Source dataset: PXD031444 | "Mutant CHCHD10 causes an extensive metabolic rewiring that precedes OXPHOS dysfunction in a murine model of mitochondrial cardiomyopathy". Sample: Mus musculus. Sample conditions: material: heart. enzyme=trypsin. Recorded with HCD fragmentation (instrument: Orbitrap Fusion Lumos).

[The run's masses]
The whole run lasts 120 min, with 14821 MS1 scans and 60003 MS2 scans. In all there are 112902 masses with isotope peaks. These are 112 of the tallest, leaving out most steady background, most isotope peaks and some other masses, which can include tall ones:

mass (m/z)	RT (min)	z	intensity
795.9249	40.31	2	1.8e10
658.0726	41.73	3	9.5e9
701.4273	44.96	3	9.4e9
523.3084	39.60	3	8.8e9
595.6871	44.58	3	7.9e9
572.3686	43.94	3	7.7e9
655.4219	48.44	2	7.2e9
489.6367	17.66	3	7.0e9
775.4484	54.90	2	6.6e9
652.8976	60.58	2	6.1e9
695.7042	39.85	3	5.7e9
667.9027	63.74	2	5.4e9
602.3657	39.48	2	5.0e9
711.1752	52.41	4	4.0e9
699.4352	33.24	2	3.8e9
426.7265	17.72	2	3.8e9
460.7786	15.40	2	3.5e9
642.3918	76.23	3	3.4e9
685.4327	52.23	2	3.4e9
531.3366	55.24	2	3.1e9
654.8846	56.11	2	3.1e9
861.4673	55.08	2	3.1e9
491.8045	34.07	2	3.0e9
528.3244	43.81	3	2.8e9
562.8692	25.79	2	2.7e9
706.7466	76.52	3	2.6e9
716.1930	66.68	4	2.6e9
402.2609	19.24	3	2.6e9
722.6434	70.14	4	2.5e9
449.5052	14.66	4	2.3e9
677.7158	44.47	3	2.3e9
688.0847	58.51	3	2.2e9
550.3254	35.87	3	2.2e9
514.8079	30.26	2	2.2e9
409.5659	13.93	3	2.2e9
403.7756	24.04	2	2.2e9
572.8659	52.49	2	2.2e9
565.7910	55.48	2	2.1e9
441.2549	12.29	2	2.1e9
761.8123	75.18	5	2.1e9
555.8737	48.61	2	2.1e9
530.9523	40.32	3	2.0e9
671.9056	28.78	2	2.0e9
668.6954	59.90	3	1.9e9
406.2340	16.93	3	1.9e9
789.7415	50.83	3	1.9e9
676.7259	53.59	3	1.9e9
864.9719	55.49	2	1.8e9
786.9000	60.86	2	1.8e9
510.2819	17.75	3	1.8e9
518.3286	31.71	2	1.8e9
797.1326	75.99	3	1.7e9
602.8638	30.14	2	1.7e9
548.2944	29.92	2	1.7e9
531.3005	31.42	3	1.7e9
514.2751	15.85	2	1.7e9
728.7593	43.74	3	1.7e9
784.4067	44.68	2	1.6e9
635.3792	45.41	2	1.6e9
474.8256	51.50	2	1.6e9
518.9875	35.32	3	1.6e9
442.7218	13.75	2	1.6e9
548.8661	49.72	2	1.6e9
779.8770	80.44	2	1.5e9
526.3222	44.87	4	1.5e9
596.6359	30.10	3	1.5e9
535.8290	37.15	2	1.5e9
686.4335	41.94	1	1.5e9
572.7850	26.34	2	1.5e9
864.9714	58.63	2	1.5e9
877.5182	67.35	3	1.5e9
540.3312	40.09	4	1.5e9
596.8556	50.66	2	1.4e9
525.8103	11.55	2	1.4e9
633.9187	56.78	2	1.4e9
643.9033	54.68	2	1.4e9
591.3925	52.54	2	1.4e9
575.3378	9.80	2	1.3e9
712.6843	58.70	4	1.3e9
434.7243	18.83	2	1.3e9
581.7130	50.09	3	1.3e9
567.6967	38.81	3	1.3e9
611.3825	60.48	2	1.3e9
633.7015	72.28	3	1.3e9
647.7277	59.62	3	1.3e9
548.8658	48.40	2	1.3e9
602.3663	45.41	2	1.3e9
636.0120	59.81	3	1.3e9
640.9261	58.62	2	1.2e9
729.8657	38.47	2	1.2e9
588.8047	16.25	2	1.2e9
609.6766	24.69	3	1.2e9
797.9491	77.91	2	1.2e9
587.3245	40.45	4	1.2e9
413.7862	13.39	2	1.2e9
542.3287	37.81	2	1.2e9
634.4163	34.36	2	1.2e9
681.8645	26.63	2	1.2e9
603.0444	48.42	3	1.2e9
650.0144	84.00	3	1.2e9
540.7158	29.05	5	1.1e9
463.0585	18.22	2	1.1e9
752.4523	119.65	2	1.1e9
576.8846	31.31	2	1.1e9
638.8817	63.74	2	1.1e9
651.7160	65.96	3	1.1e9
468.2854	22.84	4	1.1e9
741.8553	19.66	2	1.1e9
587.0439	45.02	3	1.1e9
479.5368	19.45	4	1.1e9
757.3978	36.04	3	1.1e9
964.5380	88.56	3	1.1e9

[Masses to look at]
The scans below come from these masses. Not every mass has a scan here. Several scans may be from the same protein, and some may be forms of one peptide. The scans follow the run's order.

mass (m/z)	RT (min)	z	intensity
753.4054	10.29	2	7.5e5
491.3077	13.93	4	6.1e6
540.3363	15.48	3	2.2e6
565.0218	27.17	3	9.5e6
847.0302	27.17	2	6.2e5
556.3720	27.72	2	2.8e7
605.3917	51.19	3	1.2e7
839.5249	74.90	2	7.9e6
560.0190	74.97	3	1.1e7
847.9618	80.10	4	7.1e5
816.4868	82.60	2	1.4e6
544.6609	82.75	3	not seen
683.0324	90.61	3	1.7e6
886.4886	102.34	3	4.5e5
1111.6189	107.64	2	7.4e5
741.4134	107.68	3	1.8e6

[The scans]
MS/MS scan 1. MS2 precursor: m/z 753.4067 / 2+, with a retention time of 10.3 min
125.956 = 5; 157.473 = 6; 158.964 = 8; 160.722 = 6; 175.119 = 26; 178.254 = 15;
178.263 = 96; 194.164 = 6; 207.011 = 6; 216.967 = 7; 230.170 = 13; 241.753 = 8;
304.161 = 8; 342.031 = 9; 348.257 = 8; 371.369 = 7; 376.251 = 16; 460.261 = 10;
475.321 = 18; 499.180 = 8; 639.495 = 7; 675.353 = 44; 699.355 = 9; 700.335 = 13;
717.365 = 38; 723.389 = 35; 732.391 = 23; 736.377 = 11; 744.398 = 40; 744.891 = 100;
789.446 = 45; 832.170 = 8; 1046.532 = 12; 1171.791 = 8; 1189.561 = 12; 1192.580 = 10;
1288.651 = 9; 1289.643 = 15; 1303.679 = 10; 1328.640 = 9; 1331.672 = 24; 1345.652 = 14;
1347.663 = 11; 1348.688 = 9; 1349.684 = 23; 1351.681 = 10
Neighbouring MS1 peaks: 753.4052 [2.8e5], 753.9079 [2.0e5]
Fragment annotation: y1 +R at 175.119; y2 +E at 304.161; y3 +R at 460.261; y5 +QE at 717.365; b1 +(tmtpro)-A at 376.251; b2 +V at 475.321; b5 +QAD at 789.446; b7 +QE at 1046.532; b9 +RE at 1331.672; y5-H2O at 699.355; y5-NH3 at 700.335; a1 at 348.257; precursor-H2O^2 at 744.398; precursor-NH3^2 at 744.891
Rank 1: (tmtpro)-AVQADQERER
Certainty: very strong
Other possibilities: none

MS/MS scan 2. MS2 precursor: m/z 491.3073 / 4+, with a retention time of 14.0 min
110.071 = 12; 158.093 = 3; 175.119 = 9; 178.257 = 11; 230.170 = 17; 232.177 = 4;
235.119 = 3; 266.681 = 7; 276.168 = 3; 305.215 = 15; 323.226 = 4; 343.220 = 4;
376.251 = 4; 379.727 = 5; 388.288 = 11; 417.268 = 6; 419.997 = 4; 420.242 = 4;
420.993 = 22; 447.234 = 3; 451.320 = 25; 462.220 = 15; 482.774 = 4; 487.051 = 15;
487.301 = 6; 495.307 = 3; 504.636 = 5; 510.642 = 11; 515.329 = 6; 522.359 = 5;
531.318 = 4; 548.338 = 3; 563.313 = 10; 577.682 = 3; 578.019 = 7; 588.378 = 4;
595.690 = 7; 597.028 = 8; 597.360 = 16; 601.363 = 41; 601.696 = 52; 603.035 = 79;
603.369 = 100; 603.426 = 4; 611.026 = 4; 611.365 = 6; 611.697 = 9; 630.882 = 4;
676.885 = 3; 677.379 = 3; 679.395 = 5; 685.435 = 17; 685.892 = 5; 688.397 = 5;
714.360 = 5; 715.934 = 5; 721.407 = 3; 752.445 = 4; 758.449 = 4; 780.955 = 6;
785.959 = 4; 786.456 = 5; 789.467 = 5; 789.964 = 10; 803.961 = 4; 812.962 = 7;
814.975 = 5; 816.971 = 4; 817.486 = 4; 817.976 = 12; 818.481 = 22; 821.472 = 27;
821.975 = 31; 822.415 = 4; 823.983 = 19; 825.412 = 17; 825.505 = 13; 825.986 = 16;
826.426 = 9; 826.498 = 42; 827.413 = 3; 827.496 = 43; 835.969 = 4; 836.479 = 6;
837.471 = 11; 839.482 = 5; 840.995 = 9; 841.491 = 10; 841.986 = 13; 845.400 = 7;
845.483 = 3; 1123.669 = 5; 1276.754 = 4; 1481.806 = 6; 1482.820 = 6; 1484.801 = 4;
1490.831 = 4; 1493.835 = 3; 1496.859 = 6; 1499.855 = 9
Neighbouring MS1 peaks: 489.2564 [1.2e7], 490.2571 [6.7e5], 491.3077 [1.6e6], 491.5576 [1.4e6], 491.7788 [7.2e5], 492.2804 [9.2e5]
Fragment annotation: y1 +K(tmtpro) at 451.320; y2 +H at 588.378; y3 +P at 685.435; y3^2 at 343.220; y7^2 at 715.934; b1 +(tmtpro)-A at 376.251; b2^2 +R at 266.681; b4 +PE at 758.449; b4^2 at 379.727; b5 +S at 845.483; b8^3 +K(tmtpro)PH at 504.636; b2-NH3 at 515.329; b6-NH3^2 at 630.882; a5 at 817.486; precursor-NH3^4 at 487.051; Imm-H at 110.071; whole tag at 305.215; precursor-NH3^4 isotope at 487.301
Rank 1: (tmtpro)-ARPESK(tmtpro)PHK(tmtpro)
Certainty: strong
Other possibilities: none

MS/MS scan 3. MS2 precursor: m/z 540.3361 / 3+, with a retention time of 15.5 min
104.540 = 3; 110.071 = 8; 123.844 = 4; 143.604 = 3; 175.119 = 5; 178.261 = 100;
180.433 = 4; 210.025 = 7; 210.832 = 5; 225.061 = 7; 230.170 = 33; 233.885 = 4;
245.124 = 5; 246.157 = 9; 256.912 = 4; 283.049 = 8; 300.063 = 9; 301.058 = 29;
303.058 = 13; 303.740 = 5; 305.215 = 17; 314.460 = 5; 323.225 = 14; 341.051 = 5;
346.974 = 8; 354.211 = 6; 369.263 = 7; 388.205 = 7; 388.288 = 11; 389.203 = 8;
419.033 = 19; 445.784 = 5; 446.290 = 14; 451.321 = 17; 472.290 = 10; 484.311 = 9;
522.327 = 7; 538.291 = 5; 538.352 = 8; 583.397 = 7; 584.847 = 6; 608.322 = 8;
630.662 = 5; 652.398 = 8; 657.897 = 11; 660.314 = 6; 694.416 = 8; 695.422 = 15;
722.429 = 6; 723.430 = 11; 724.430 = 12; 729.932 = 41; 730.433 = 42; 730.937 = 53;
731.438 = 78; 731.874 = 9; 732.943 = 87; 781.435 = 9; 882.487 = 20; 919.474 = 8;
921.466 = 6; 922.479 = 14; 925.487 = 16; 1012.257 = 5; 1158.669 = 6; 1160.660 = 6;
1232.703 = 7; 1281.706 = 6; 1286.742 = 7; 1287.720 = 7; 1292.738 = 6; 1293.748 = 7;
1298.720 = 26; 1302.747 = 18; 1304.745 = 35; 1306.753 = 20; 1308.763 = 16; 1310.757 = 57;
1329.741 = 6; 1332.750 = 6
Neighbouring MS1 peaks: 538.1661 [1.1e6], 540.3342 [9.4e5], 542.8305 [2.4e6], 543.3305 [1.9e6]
Fragment annotation: y1 +K(tmtpro) at 451.321; y2 +S at 538.352; y4 +GG at 652.398; y5 +E at 781.435; y6 +T at 882.487; b1^2 +(tmtpro)-K(tmtpro) at 369.263; b3^2 +TE at 484.311; b6^2 +GGS at 584.847; whole tag at 305.215
Rank 1: (tmtpro)-K(tmtpro)TEGGSK(tmtpro)
Certainty: strong
Other possibilities: none

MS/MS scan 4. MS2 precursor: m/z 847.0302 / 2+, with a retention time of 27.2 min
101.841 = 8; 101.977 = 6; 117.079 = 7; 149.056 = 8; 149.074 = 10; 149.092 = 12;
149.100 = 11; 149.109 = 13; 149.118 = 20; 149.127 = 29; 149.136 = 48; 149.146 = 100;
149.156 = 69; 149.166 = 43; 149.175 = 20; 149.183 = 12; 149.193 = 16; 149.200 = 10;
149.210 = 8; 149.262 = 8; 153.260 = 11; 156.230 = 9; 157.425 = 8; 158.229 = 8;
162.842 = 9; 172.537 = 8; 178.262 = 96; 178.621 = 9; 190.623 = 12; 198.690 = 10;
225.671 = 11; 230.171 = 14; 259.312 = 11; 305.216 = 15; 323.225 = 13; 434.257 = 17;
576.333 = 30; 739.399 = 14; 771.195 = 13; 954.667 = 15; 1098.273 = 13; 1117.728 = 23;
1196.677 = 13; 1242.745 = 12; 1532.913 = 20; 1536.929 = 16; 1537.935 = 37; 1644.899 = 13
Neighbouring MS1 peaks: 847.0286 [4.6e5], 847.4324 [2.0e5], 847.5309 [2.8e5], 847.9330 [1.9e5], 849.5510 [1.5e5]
Fragment annotation: y3 +AK(tmtpro)K(tmtpro) at 954.667; y4 +Y at 1117.728; b1 +(tmtpro)-E at 434.257; b3 +AA at 576.333; b4 +Y at 739.399; b6 +AK(tmtpro) at 1242.745; whole tag at 305.216
Rank 1: (tmtpro)-EAAYAK(tmtpro)K(tmtpro)
Certainty: strong
Other possibilities: none

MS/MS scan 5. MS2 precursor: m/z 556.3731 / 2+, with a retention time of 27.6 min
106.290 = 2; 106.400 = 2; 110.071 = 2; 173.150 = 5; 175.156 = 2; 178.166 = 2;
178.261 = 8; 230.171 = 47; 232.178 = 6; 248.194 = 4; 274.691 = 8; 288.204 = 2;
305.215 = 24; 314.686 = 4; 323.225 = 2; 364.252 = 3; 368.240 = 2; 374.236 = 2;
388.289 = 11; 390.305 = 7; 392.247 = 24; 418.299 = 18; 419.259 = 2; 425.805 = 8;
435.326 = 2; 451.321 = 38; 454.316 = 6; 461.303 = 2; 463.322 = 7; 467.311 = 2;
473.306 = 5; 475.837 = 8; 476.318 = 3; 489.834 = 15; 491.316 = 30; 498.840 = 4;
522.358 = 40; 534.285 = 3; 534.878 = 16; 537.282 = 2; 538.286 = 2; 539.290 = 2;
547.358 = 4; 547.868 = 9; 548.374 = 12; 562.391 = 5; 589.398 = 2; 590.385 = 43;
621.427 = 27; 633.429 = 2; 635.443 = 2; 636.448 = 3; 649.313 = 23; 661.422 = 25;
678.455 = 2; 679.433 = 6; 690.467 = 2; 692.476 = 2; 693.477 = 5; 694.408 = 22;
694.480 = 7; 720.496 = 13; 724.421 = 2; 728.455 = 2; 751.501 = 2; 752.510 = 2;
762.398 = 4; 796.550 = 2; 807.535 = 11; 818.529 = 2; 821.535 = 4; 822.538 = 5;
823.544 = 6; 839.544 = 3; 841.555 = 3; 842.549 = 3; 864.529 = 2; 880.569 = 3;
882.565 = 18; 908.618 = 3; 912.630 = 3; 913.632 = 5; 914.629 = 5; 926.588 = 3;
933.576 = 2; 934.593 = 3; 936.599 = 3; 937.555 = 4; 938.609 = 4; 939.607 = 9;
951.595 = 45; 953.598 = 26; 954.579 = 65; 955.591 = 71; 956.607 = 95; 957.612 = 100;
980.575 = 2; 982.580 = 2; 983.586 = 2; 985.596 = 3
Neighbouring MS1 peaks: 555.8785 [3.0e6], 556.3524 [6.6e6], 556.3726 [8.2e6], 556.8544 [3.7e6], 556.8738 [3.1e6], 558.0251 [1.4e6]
Fragment annotation: nothing assigned
Rank 1: no peptide assigned

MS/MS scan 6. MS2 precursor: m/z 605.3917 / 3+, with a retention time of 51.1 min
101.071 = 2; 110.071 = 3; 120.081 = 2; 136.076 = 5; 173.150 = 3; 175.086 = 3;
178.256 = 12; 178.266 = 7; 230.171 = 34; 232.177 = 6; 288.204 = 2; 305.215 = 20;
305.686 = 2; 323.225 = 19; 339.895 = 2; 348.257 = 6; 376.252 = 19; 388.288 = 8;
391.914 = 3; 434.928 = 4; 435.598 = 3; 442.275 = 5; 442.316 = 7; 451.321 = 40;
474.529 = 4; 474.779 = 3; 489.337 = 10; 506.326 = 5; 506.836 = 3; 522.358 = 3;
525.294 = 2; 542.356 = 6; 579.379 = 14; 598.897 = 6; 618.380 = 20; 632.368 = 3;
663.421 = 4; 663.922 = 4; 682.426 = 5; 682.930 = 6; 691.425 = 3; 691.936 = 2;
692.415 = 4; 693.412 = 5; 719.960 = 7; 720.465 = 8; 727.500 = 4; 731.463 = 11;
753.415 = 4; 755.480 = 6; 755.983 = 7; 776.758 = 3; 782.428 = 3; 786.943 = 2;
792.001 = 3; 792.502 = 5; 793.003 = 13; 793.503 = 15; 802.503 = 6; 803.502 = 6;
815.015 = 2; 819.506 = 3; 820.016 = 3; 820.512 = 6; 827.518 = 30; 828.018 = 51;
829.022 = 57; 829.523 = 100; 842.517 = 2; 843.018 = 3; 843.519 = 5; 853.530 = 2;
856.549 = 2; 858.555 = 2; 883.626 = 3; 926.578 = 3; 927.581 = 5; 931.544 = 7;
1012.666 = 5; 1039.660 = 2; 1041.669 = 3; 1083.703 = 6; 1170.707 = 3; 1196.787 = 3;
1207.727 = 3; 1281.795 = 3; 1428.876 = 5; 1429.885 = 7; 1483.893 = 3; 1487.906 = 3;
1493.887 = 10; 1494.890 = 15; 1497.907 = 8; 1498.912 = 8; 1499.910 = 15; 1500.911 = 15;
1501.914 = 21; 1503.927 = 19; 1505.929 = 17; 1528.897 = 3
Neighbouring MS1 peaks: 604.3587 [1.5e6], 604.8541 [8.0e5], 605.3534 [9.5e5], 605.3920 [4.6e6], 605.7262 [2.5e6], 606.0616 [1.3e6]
Fragment annotation: y1 +K(tmtpro) at 451.321; y2 +K(tmtpro) at 883.626; y2^2 at 442.316; y3 +E at 1012.666; y3^2 at 506.836; y4 +A at 1083.703; y4^2 at 542.356; y5 +I at 1196.787; y5^2 at 598.897; y6^2 +E at 663.421; y7^2 +L at 719.960; b1 +(tmtpro)-A at 376.252; b2 +L at 489.337; b3 +E at 618.380; b4 +I at 731.463; b5 +A at 802.503; b6 +E at 931.544; b7^2 +K(tmtpro) at 682.426; a1 at 348.257; whole tag at 305.215; y6^2 isotope at 663.922; b7^2 isotope at 682.930; y7^2 isotope at 720.465; b5 isotope at 803.502
Rank 1: (tmtpro)-ALEIAEK(tmtpro)K(tmtpro)
Certainty: very strong
Other possibilities: none

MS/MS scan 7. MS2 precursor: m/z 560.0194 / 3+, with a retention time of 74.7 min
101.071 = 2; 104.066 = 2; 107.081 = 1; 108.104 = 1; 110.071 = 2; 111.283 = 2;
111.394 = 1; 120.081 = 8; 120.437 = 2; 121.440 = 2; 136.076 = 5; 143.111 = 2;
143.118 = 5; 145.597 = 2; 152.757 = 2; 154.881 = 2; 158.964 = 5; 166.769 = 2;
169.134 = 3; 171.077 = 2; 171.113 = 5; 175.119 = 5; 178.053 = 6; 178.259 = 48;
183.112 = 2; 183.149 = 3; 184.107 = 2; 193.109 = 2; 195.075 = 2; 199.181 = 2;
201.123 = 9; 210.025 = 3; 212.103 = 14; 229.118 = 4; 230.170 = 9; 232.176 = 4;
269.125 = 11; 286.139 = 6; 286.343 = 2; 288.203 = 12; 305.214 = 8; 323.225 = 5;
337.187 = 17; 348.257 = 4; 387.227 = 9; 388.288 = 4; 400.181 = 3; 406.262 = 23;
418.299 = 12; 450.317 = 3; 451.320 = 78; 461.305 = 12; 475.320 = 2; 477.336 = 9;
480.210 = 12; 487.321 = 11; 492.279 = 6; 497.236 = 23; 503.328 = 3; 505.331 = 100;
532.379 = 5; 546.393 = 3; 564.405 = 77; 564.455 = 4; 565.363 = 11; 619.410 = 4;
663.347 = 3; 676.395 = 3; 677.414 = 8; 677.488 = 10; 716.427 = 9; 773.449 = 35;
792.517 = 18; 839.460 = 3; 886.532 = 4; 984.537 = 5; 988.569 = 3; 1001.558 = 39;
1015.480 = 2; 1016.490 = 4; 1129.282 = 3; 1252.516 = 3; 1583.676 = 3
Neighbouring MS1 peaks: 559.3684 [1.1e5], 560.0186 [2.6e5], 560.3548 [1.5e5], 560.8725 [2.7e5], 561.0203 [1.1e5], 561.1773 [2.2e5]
Fragment annotation: y1 +K(tmtpro) at 451.320; y2 +L at 564.405; y3 +I at 677.488; y4 +D at 792.517; b1 +(tmtpro)-T at 406.262; b2 +V at 505.331; b4 +PN at 716.427; b5 +G at 773.449; b6 +L at 886.532; b7 +D at 1001.558; y2-H2O at 546.393; b2-H2O at 487.321; b7-NH3 at 984.537; a2 at 477.336; internal GL-CO at 143.118; internal GL at 171.113; internal PN-CO at 184.107; internal LD-CO at 201.123; internal PN at 212.103; internal LD at 229.118; internal PNG at 269.125; internal GLD at 286.139; internal NGLD at 400.181; internal PNGLD at 497.236; whole tag at 305.214
Rank 1: (tmtpro)-TVPNGLDILK(tmtpro)
Certainty: very strong
Other possibilities: none

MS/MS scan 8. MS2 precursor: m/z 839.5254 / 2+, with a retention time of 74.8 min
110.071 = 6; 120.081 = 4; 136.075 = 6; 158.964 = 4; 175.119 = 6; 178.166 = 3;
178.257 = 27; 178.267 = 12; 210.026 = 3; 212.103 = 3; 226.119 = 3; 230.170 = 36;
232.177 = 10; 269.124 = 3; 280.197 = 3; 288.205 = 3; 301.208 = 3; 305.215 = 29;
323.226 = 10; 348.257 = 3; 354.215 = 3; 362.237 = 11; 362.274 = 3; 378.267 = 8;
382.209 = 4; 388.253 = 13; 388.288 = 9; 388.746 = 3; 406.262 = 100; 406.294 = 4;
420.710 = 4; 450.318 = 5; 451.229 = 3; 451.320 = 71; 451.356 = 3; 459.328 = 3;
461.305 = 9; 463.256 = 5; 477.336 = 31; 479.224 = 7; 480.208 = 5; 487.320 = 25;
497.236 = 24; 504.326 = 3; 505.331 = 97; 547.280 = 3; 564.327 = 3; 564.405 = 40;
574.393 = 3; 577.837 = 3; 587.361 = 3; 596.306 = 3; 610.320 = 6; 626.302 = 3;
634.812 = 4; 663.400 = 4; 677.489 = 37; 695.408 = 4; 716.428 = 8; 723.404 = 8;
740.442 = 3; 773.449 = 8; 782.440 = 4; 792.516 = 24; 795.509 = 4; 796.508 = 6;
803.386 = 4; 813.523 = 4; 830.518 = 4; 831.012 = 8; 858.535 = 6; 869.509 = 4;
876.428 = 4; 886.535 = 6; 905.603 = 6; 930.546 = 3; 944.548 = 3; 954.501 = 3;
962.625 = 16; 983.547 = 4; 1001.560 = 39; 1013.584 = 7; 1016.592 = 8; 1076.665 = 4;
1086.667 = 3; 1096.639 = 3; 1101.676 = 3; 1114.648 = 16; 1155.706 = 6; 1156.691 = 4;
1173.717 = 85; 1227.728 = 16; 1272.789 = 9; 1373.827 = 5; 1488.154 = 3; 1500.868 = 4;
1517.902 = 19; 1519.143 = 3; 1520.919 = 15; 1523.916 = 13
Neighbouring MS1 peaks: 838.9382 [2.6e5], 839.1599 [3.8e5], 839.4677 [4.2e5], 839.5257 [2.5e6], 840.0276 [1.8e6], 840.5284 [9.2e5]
The same neutral mass as scan 7, at another charge and at about the same time. The peaks in common include scan 7's b4, b5, b6, b7, y1, y2, y3 and y4.
Fragment annotation: y1 +K(tmtpro) at 451.320; y2 +L at 564.405; y3 +I at 677.489; y4 +D at 792.516; y5 +L at 905.603; y6 +G at 962.625; y7 +N at 1076.665; y8 +P at 1173.717; y8^2 at 587.361; y9 +V at 1272.789; b1 +(tmtpro)-T at 406.262; b2 +V at 505.331; b4 +PN at 716.428; b5 +G at 773.449; b6 +L at 886.535; b7 +D at 1001.560; b8 +I at 1114.648; b9 +L at 1227.728; y8-H2O at 1155.706; y8-NH3 at 1156.691; b2-H2O at 487.320; b6-NH3 at 869.509; b7-H2O at 983.547; b8-H2O at 1096.639; a1 at 378.267; a2 at 477.336; a3 at 574.393; a6 at 858.535; precursor-H2O^2 at 830.518; precursor-NH3^2 at 831.012; internal PN at 212.103; internal PNG at 269.124; internal PNGL at 382.209; internal PNGLD at 497.236; internal PNGLDI at 610.320; whole tag at 305.215
Rank 1: (tmtpro)-TVPNGLDILK(tmtpro)
Certainty: very strong
Other possibilities: none

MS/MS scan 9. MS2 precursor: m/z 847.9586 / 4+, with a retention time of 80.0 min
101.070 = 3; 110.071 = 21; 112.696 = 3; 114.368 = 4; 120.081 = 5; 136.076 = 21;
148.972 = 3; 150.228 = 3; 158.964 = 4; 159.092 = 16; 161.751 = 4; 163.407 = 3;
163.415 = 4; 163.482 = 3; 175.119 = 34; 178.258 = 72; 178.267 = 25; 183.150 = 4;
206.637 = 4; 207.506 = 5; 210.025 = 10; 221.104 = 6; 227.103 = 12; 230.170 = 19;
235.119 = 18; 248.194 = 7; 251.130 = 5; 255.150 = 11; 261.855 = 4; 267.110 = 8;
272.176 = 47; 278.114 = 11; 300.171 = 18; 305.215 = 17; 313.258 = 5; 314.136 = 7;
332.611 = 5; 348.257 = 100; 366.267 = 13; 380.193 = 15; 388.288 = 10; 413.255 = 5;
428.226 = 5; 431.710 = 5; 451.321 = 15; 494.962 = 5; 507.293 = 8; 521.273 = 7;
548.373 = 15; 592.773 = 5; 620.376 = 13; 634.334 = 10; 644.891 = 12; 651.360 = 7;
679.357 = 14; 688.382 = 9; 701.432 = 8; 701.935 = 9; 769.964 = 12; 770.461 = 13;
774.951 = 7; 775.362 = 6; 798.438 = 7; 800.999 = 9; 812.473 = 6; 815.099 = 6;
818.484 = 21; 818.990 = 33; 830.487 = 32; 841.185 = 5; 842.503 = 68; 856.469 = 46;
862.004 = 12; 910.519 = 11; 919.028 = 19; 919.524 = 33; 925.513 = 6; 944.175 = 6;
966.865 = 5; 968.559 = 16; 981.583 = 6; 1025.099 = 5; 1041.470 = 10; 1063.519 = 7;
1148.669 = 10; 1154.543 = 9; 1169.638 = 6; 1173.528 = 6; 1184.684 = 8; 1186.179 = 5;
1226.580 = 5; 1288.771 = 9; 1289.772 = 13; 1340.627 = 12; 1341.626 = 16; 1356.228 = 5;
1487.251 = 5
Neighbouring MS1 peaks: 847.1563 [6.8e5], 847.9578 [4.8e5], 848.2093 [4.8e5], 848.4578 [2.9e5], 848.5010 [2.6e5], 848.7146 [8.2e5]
Fragment annotation: y1 +R at 175.119; y5 at 688.382; y7 +PA at 856.469; y8 +K(tmtpro) at 1288.771; y8^2 at 644.891; y9^2 +L at 701.432; y10^2 +H at 769.964; y11^2 +P at 818.484; y12^2 +S at 862.004; y13^2 +N at 919.028; y14^2 +V at 968.559; y15^2 +L at 1025.099; b2 +WI at 300.171; b3 +L at 413.255; b5 +EH at 679.357; b9 at 1063.519; b10 +Y at 1226.580; b11 +N at 1340.627; y13-NH3^2 at 910.519; a2 at 272.176; a5 at 651.360; internal PES at 314.136; internal LEH at 380.193; Imm-H at 110.071; Imm-Y at 136.076; Imm-W at 159.092; whole tag at 305.215; y9^2 isotope at 701.935; y10^2 isotope at 770.461; y11^2 isotope at 818.990; y13^2 isotope at 919.524; y8 isotope at 1289.772; b11 isotope at 1341.626
Rank 1: WILEHPESAYNLVNSPHLK(tmtpro)PAWVLDR
Certainty: very strong
Other possibilities: none

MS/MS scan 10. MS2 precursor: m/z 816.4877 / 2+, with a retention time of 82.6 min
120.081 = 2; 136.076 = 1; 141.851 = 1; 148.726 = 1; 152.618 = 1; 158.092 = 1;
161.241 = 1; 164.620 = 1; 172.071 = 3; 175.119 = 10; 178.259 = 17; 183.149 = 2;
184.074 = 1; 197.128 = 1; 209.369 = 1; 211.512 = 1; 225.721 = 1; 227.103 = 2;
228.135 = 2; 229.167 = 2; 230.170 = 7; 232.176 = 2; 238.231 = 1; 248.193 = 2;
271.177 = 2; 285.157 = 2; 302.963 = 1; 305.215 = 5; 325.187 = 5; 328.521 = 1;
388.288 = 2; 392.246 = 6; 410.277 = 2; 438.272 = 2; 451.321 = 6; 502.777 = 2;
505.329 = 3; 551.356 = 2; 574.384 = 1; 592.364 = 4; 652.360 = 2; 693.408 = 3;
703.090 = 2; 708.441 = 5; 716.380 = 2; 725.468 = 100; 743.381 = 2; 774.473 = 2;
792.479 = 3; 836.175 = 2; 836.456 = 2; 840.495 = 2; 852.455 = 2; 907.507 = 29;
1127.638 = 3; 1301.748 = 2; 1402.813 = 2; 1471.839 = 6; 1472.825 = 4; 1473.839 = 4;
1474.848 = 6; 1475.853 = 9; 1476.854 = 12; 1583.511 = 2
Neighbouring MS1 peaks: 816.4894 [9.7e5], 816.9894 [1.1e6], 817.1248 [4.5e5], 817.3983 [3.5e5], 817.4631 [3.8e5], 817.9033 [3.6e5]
Fragment annotation: y1 +R at 175.119; y6 at 725.468; y7 +D at 840.495; y10 +STV at 1127.638; b1 +(tmtpro)-S at 392.246; b2 +L at 505.329; b3 +S at 592.364; b4 +T at 693.408; b5 +V at 792.479; b6 +D at 907.507; y1-NH3 at 158.092; y2-NH3 at 271.177; y6-NH3 at 708.441; b5-H2O at 774.473; internal IN at 228.135; internal PIN at 325.187; internal PINI at 438.272; internal PINIL at 551.356; whole tag at 305.215
Rank 1: (tmtpro)-SLSTVDPINILR
Certainty: very strong
Other possibilities: none

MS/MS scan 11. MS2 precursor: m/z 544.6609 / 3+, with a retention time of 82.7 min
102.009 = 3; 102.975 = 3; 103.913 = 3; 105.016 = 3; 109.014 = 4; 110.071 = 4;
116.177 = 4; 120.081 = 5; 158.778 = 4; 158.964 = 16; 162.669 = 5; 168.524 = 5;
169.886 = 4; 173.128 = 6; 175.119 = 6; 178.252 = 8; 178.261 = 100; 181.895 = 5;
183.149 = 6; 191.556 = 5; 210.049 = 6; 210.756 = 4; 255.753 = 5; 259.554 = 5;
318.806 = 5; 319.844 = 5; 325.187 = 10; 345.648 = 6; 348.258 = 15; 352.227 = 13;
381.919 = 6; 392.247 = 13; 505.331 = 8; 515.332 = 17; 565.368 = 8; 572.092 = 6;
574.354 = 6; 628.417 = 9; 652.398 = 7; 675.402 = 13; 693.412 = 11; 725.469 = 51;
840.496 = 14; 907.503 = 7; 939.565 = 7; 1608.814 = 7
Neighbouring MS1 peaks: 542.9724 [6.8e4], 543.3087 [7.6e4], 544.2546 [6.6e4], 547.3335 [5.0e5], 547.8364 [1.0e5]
Same neutral mass as scan 10, at another charge and at about the same time. Recurring here: that scan's b1, b2, b4, b6, y1, y6 and y7.
Fragment annotation: y1 +R at 175.119; y4 +NIL at 515.332; y5 +I at 628.417; y6 +P at 725.469; y7 +D at 840.496; y8 +V at 939.565; b1 +(tmtpro)-S at 392.247; b2 +L at 505.331; b4 +ST at 693.412; b6 +VD at 907.503; b3-H2O at 574.354; b4-H2O at 675.402; internal PIN at 325.187
Rank 1: (tmtpro)-SLSTVDPINILR
Certainty: very strong
Other possibilities: none

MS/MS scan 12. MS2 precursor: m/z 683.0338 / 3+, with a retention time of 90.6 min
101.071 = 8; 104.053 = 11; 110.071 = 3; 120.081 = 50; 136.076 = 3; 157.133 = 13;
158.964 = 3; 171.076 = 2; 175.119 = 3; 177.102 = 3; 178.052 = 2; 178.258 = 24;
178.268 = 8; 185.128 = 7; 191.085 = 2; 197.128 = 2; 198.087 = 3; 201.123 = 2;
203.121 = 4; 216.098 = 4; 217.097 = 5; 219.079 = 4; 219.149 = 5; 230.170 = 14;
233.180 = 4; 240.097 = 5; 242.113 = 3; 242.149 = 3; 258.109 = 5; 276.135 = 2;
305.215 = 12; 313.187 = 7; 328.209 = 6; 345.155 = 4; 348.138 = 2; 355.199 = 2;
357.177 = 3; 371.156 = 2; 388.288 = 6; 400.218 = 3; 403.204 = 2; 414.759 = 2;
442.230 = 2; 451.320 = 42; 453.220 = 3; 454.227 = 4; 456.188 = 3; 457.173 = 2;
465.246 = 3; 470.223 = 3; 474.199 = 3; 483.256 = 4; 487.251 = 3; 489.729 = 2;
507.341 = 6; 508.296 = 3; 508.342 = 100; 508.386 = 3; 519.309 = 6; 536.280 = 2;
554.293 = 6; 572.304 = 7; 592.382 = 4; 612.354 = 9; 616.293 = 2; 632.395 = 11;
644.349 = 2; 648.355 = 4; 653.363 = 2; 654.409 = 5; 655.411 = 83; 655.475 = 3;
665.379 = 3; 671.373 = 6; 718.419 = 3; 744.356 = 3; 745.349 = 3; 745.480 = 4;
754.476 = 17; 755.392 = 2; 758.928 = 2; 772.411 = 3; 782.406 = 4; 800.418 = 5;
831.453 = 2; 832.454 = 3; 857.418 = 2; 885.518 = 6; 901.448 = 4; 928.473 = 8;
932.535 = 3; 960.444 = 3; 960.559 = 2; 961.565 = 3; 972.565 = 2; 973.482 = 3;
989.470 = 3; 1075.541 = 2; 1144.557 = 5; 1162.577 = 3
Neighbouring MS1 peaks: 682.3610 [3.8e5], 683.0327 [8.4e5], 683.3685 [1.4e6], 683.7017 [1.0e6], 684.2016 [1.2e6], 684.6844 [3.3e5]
Fragment annotation: y1 +K(tmtpro) at 451.320; y2 +G at 508.342; y3 +F at 655.411; y3^2 at 328.209; y4 +V at 754.476; y5 +M at 885.518; b2 +AL at 185.128; b3 +Q at 313.187; b4 +S at 400.218; b6 +TA at 572.304; b7 +V at 671.373; b8 +E at 800.418; b9 +Q at 928.473; b10 +F at 1075.541; b11 +S at 1162.577; b5-H2O at 483.256; b6-H2O at 554.293; b7-H2O at 653.363; b8-H2O at 782.406; b11-H2O at 1144.557; a2 at 157.133; internal SM-CO at 191.085; internal QS-H2O at 198.087; internal QS at 216.098; internal SM at 219.079; internal EQ-H2O at 240.097; internal LQ at 242.149; internal EQ at 258.109; internal QF at 276.135; internal VEQ at 357.177; Imm-Q at 101.071; Imm-M at 104.053; Imm-F at 120.081; whole tag at 305.215
Rank 1: ALQSTAVEQFSMVFGK(tmtpro)
Certainty: very strong
Other possibilities: none

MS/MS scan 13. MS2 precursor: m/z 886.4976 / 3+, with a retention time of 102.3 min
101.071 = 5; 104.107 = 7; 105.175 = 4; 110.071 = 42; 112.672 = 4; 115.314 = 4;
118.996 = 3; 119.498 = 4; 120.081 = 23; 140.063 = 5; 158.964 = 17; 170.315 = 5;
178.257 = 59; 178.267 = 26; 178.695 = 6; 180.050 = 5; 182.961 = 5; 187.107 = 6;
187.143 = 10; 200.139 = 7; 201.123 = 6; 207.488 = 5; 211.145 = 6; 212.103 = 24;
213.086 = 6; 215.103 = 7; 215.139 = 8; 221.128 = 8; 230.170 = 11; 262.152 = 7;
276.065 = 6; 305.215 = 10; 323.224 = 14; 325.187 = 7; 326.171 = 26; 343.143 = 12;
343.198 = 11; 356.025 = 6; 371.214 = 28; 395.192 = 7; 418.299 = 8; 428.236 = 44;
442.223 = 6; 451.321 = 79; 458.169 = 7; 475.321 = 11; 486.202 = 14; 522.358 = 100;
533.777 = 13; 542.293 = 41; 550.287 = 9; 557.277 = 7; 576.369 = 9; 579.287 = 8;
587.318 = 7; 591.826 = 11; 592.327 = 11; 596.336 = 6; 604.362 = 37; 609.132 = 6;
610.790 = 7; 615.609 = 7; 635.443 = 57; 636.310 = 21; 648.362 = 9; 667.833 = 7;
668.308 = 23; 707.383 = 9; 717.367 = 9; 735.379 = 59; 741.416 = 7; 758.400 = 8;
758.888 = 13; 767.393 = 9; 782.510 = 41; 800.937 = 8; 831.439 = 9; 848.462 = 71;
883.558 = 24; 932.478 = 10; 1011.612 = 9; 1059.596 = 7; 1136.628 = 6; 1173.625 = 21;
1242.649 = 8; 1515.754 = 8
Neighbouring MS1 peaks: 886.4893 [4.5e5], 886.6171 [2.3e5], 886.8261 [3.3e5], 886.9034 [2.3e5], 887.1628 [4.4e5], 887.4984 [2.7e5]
Fragment annotation: y1 +K(tmtpro) at 451.321; y2 +A at 522.358; y3 +L at 635.443; y4 +F at 782.510; y5 +T at 883.558; y6 +Q at 1011.612; b6 at 636.310; b7 +V at 735.379; b8 +L at 848.462; b11 +PLD at 1173.625; b11^2 at 587.318; b14^2 +C(cam)VT at 767.393; b7-H2O at 717.367; b8-NH3 at 831.439; b14-H2O at 1515.754; a7 at 707.383; internal VD-CO at 187.107; internal TL-CO at 187.143; internal VT at 201.123; internal LP at 211.145; internal VD at 215.103; internal TL at 215.139; internal DC(cam) at 276.065; internal TLQ-H2O at 325.187; internal PLD at 326.171; internal TLQ at 343.198; internal PLDC(cam) at 486.202; Imm-Q at 101.071; Imm-H at 110.071; Imm-F at 120.081; whole tag at 305.215
Rank 1: IGVDNHVLPLDC(cam)VTLQTFLAK(tmtpro)
Certainty: very strong
Other possibilities: none

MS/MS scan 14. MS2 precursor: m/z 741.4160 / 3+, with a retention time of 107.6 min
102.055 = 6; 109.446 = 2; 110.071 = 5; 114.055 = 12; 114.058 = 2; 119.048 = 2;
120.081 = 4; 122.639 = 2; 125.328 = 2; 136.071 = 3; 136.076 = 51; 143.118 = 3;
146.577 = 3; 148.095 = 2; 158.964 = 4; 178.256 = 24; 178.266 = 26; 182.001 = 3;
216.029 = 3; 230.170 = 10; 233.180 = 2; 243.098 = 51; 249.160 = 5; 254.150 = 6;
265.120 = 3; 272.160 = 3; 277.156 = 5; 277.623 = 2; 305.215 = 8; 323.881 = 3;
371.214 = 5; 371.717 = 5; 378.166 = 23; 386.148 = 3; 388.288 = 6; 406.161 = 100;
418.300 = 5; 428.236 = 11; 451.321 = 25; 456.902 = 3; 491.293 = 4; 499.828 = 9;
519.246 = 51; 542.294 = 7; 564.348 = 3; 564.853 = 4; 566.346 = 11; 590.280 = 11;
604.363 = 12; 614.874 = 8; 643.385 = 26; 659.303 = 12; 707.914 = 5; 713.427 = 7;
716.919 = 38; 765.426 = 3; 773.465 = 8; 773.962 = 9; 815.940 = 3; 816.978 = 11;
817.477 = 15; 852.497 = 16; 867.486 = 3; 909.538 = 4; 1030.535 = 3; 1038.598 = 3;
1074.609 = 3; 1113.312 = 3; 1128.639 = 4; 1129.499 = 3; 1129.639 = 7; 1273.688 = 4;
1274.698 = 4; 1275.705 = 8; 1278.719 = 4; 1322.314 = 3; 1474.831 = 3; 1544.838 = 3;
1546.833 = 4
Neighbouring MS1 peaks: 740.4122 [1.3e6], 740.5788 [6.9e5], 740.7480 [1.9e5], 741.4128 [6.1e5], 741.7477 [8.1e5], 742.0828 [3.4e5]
Fragment annotation: y1 +K(tmtpro) at 451.321; y2 +D at 566.346; y3^2 +K(tmtpro) at 499.828; y4^2 +E at 564.348; y5^2 +T at 614.874; y6^2 +G at 643.385; y7^2 +F at 716.919; y8^2 +I at 773.465; y9^2 +S at 816.978; y10^2 +A at 852.497; b1 +(ac)-A at 114.055; b2 +E at 243.098; b3 +Y at 406.161; b4 +L at 519.246; b5 +A at 590.280; y7-H2O^2 at 707.914; b6-H2O at 659.303; a3 at 378.166; internal YL-CO at 249.160; internal LAS-H2O at 254.150; internal LAS at 272.160; internal YL at 277.156; Imm-E at 102.055; Imm-F at 120.081; Imm-Y at 136.076; whole tag at 305.215; y8^2 isotope at 773.962; y9^2 isotope at 817.477
Rank 1: (ac)-AEYLASIFGTEK(tmtpro)DK(tmtpro)
Certainty: very strong
Other possibilities: none

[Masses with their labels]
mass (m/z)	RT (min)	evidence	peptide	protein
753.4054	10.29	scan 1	(tmtpro)-AVQADQERER	Lrrc59
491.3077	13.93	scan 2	(tmtpro)-ARPESK(tmtpro)PHK(tmtpro)	Coq8a
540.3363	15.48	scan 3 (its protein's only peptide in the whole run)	(tmtpro)-K(tmtpro)TEGGSK(tmtpro)	Tecpr2 (rests on one peptide)
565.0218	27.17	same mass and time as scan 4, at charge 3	(tmtpro)-EAAYAK(tmtpro)K(tmtpro)	Coq8a
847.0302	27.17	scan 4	(tmtpro)-EAAYAK(tmtpro)K(tmtpro)	Coq8a
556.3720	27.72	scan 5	unlabelled	-
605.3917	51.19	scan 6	(tmtpro)-ALEIAEK(tmtpro)K(tmtpro)	Agl
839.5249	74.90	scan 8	(tmtpro)-TVPNGLDILK(tmtpro)	Agl
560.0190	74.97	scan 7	(tmtpro)-TVPNGLDILK(tmtpro)	Agl
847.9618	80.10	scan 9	WILEHPESAYNLVNSPHLK(tmtpro)PAWVLDR	Agl
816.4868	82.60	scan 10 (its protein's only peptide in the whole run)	(tmtpro)-SLSTVDPINILR	Tfb2m (rests on one peptide)
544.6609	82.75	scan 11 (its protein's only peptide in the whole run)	(tmtpro)-SLSTVDPINILR	Tfb2m (rests on one peptide)
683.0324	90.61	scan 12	ALQSTAVEQFSMVFGK(tmtpro)	Coq8a
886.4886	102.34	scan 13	IGVDNHVLPLDC(cam)VTLQTFLAK(tmtpro)	Agl
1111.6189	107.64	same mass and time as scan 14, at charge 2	(ac)-AEYLASIFGTEK(tmtpro)DK(tmtpro)	U2af1 (or a close relative)
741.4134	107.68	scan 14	(ac)-AEYLASIFGTEK(tmtpro)DK(tmtpro)	U2af1 (or a close relative)

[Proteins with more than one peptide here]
- Scans 2, 4 and 12: 3 peptides of Atypical kinase COQ8A, mitochondrial (Coq8a, Q60936). These scans cover residues 42-57, 183-191 and 408-414 of its 645 residues.
- Scans 6, 7, 8, 9 and 13: 4 peptides of Glycogen debranching enzyme (Agl, F8VPN4). These scans cover residues 115-135, 227-252, 1167-1176 and 1400-1407 of its 1532 residues.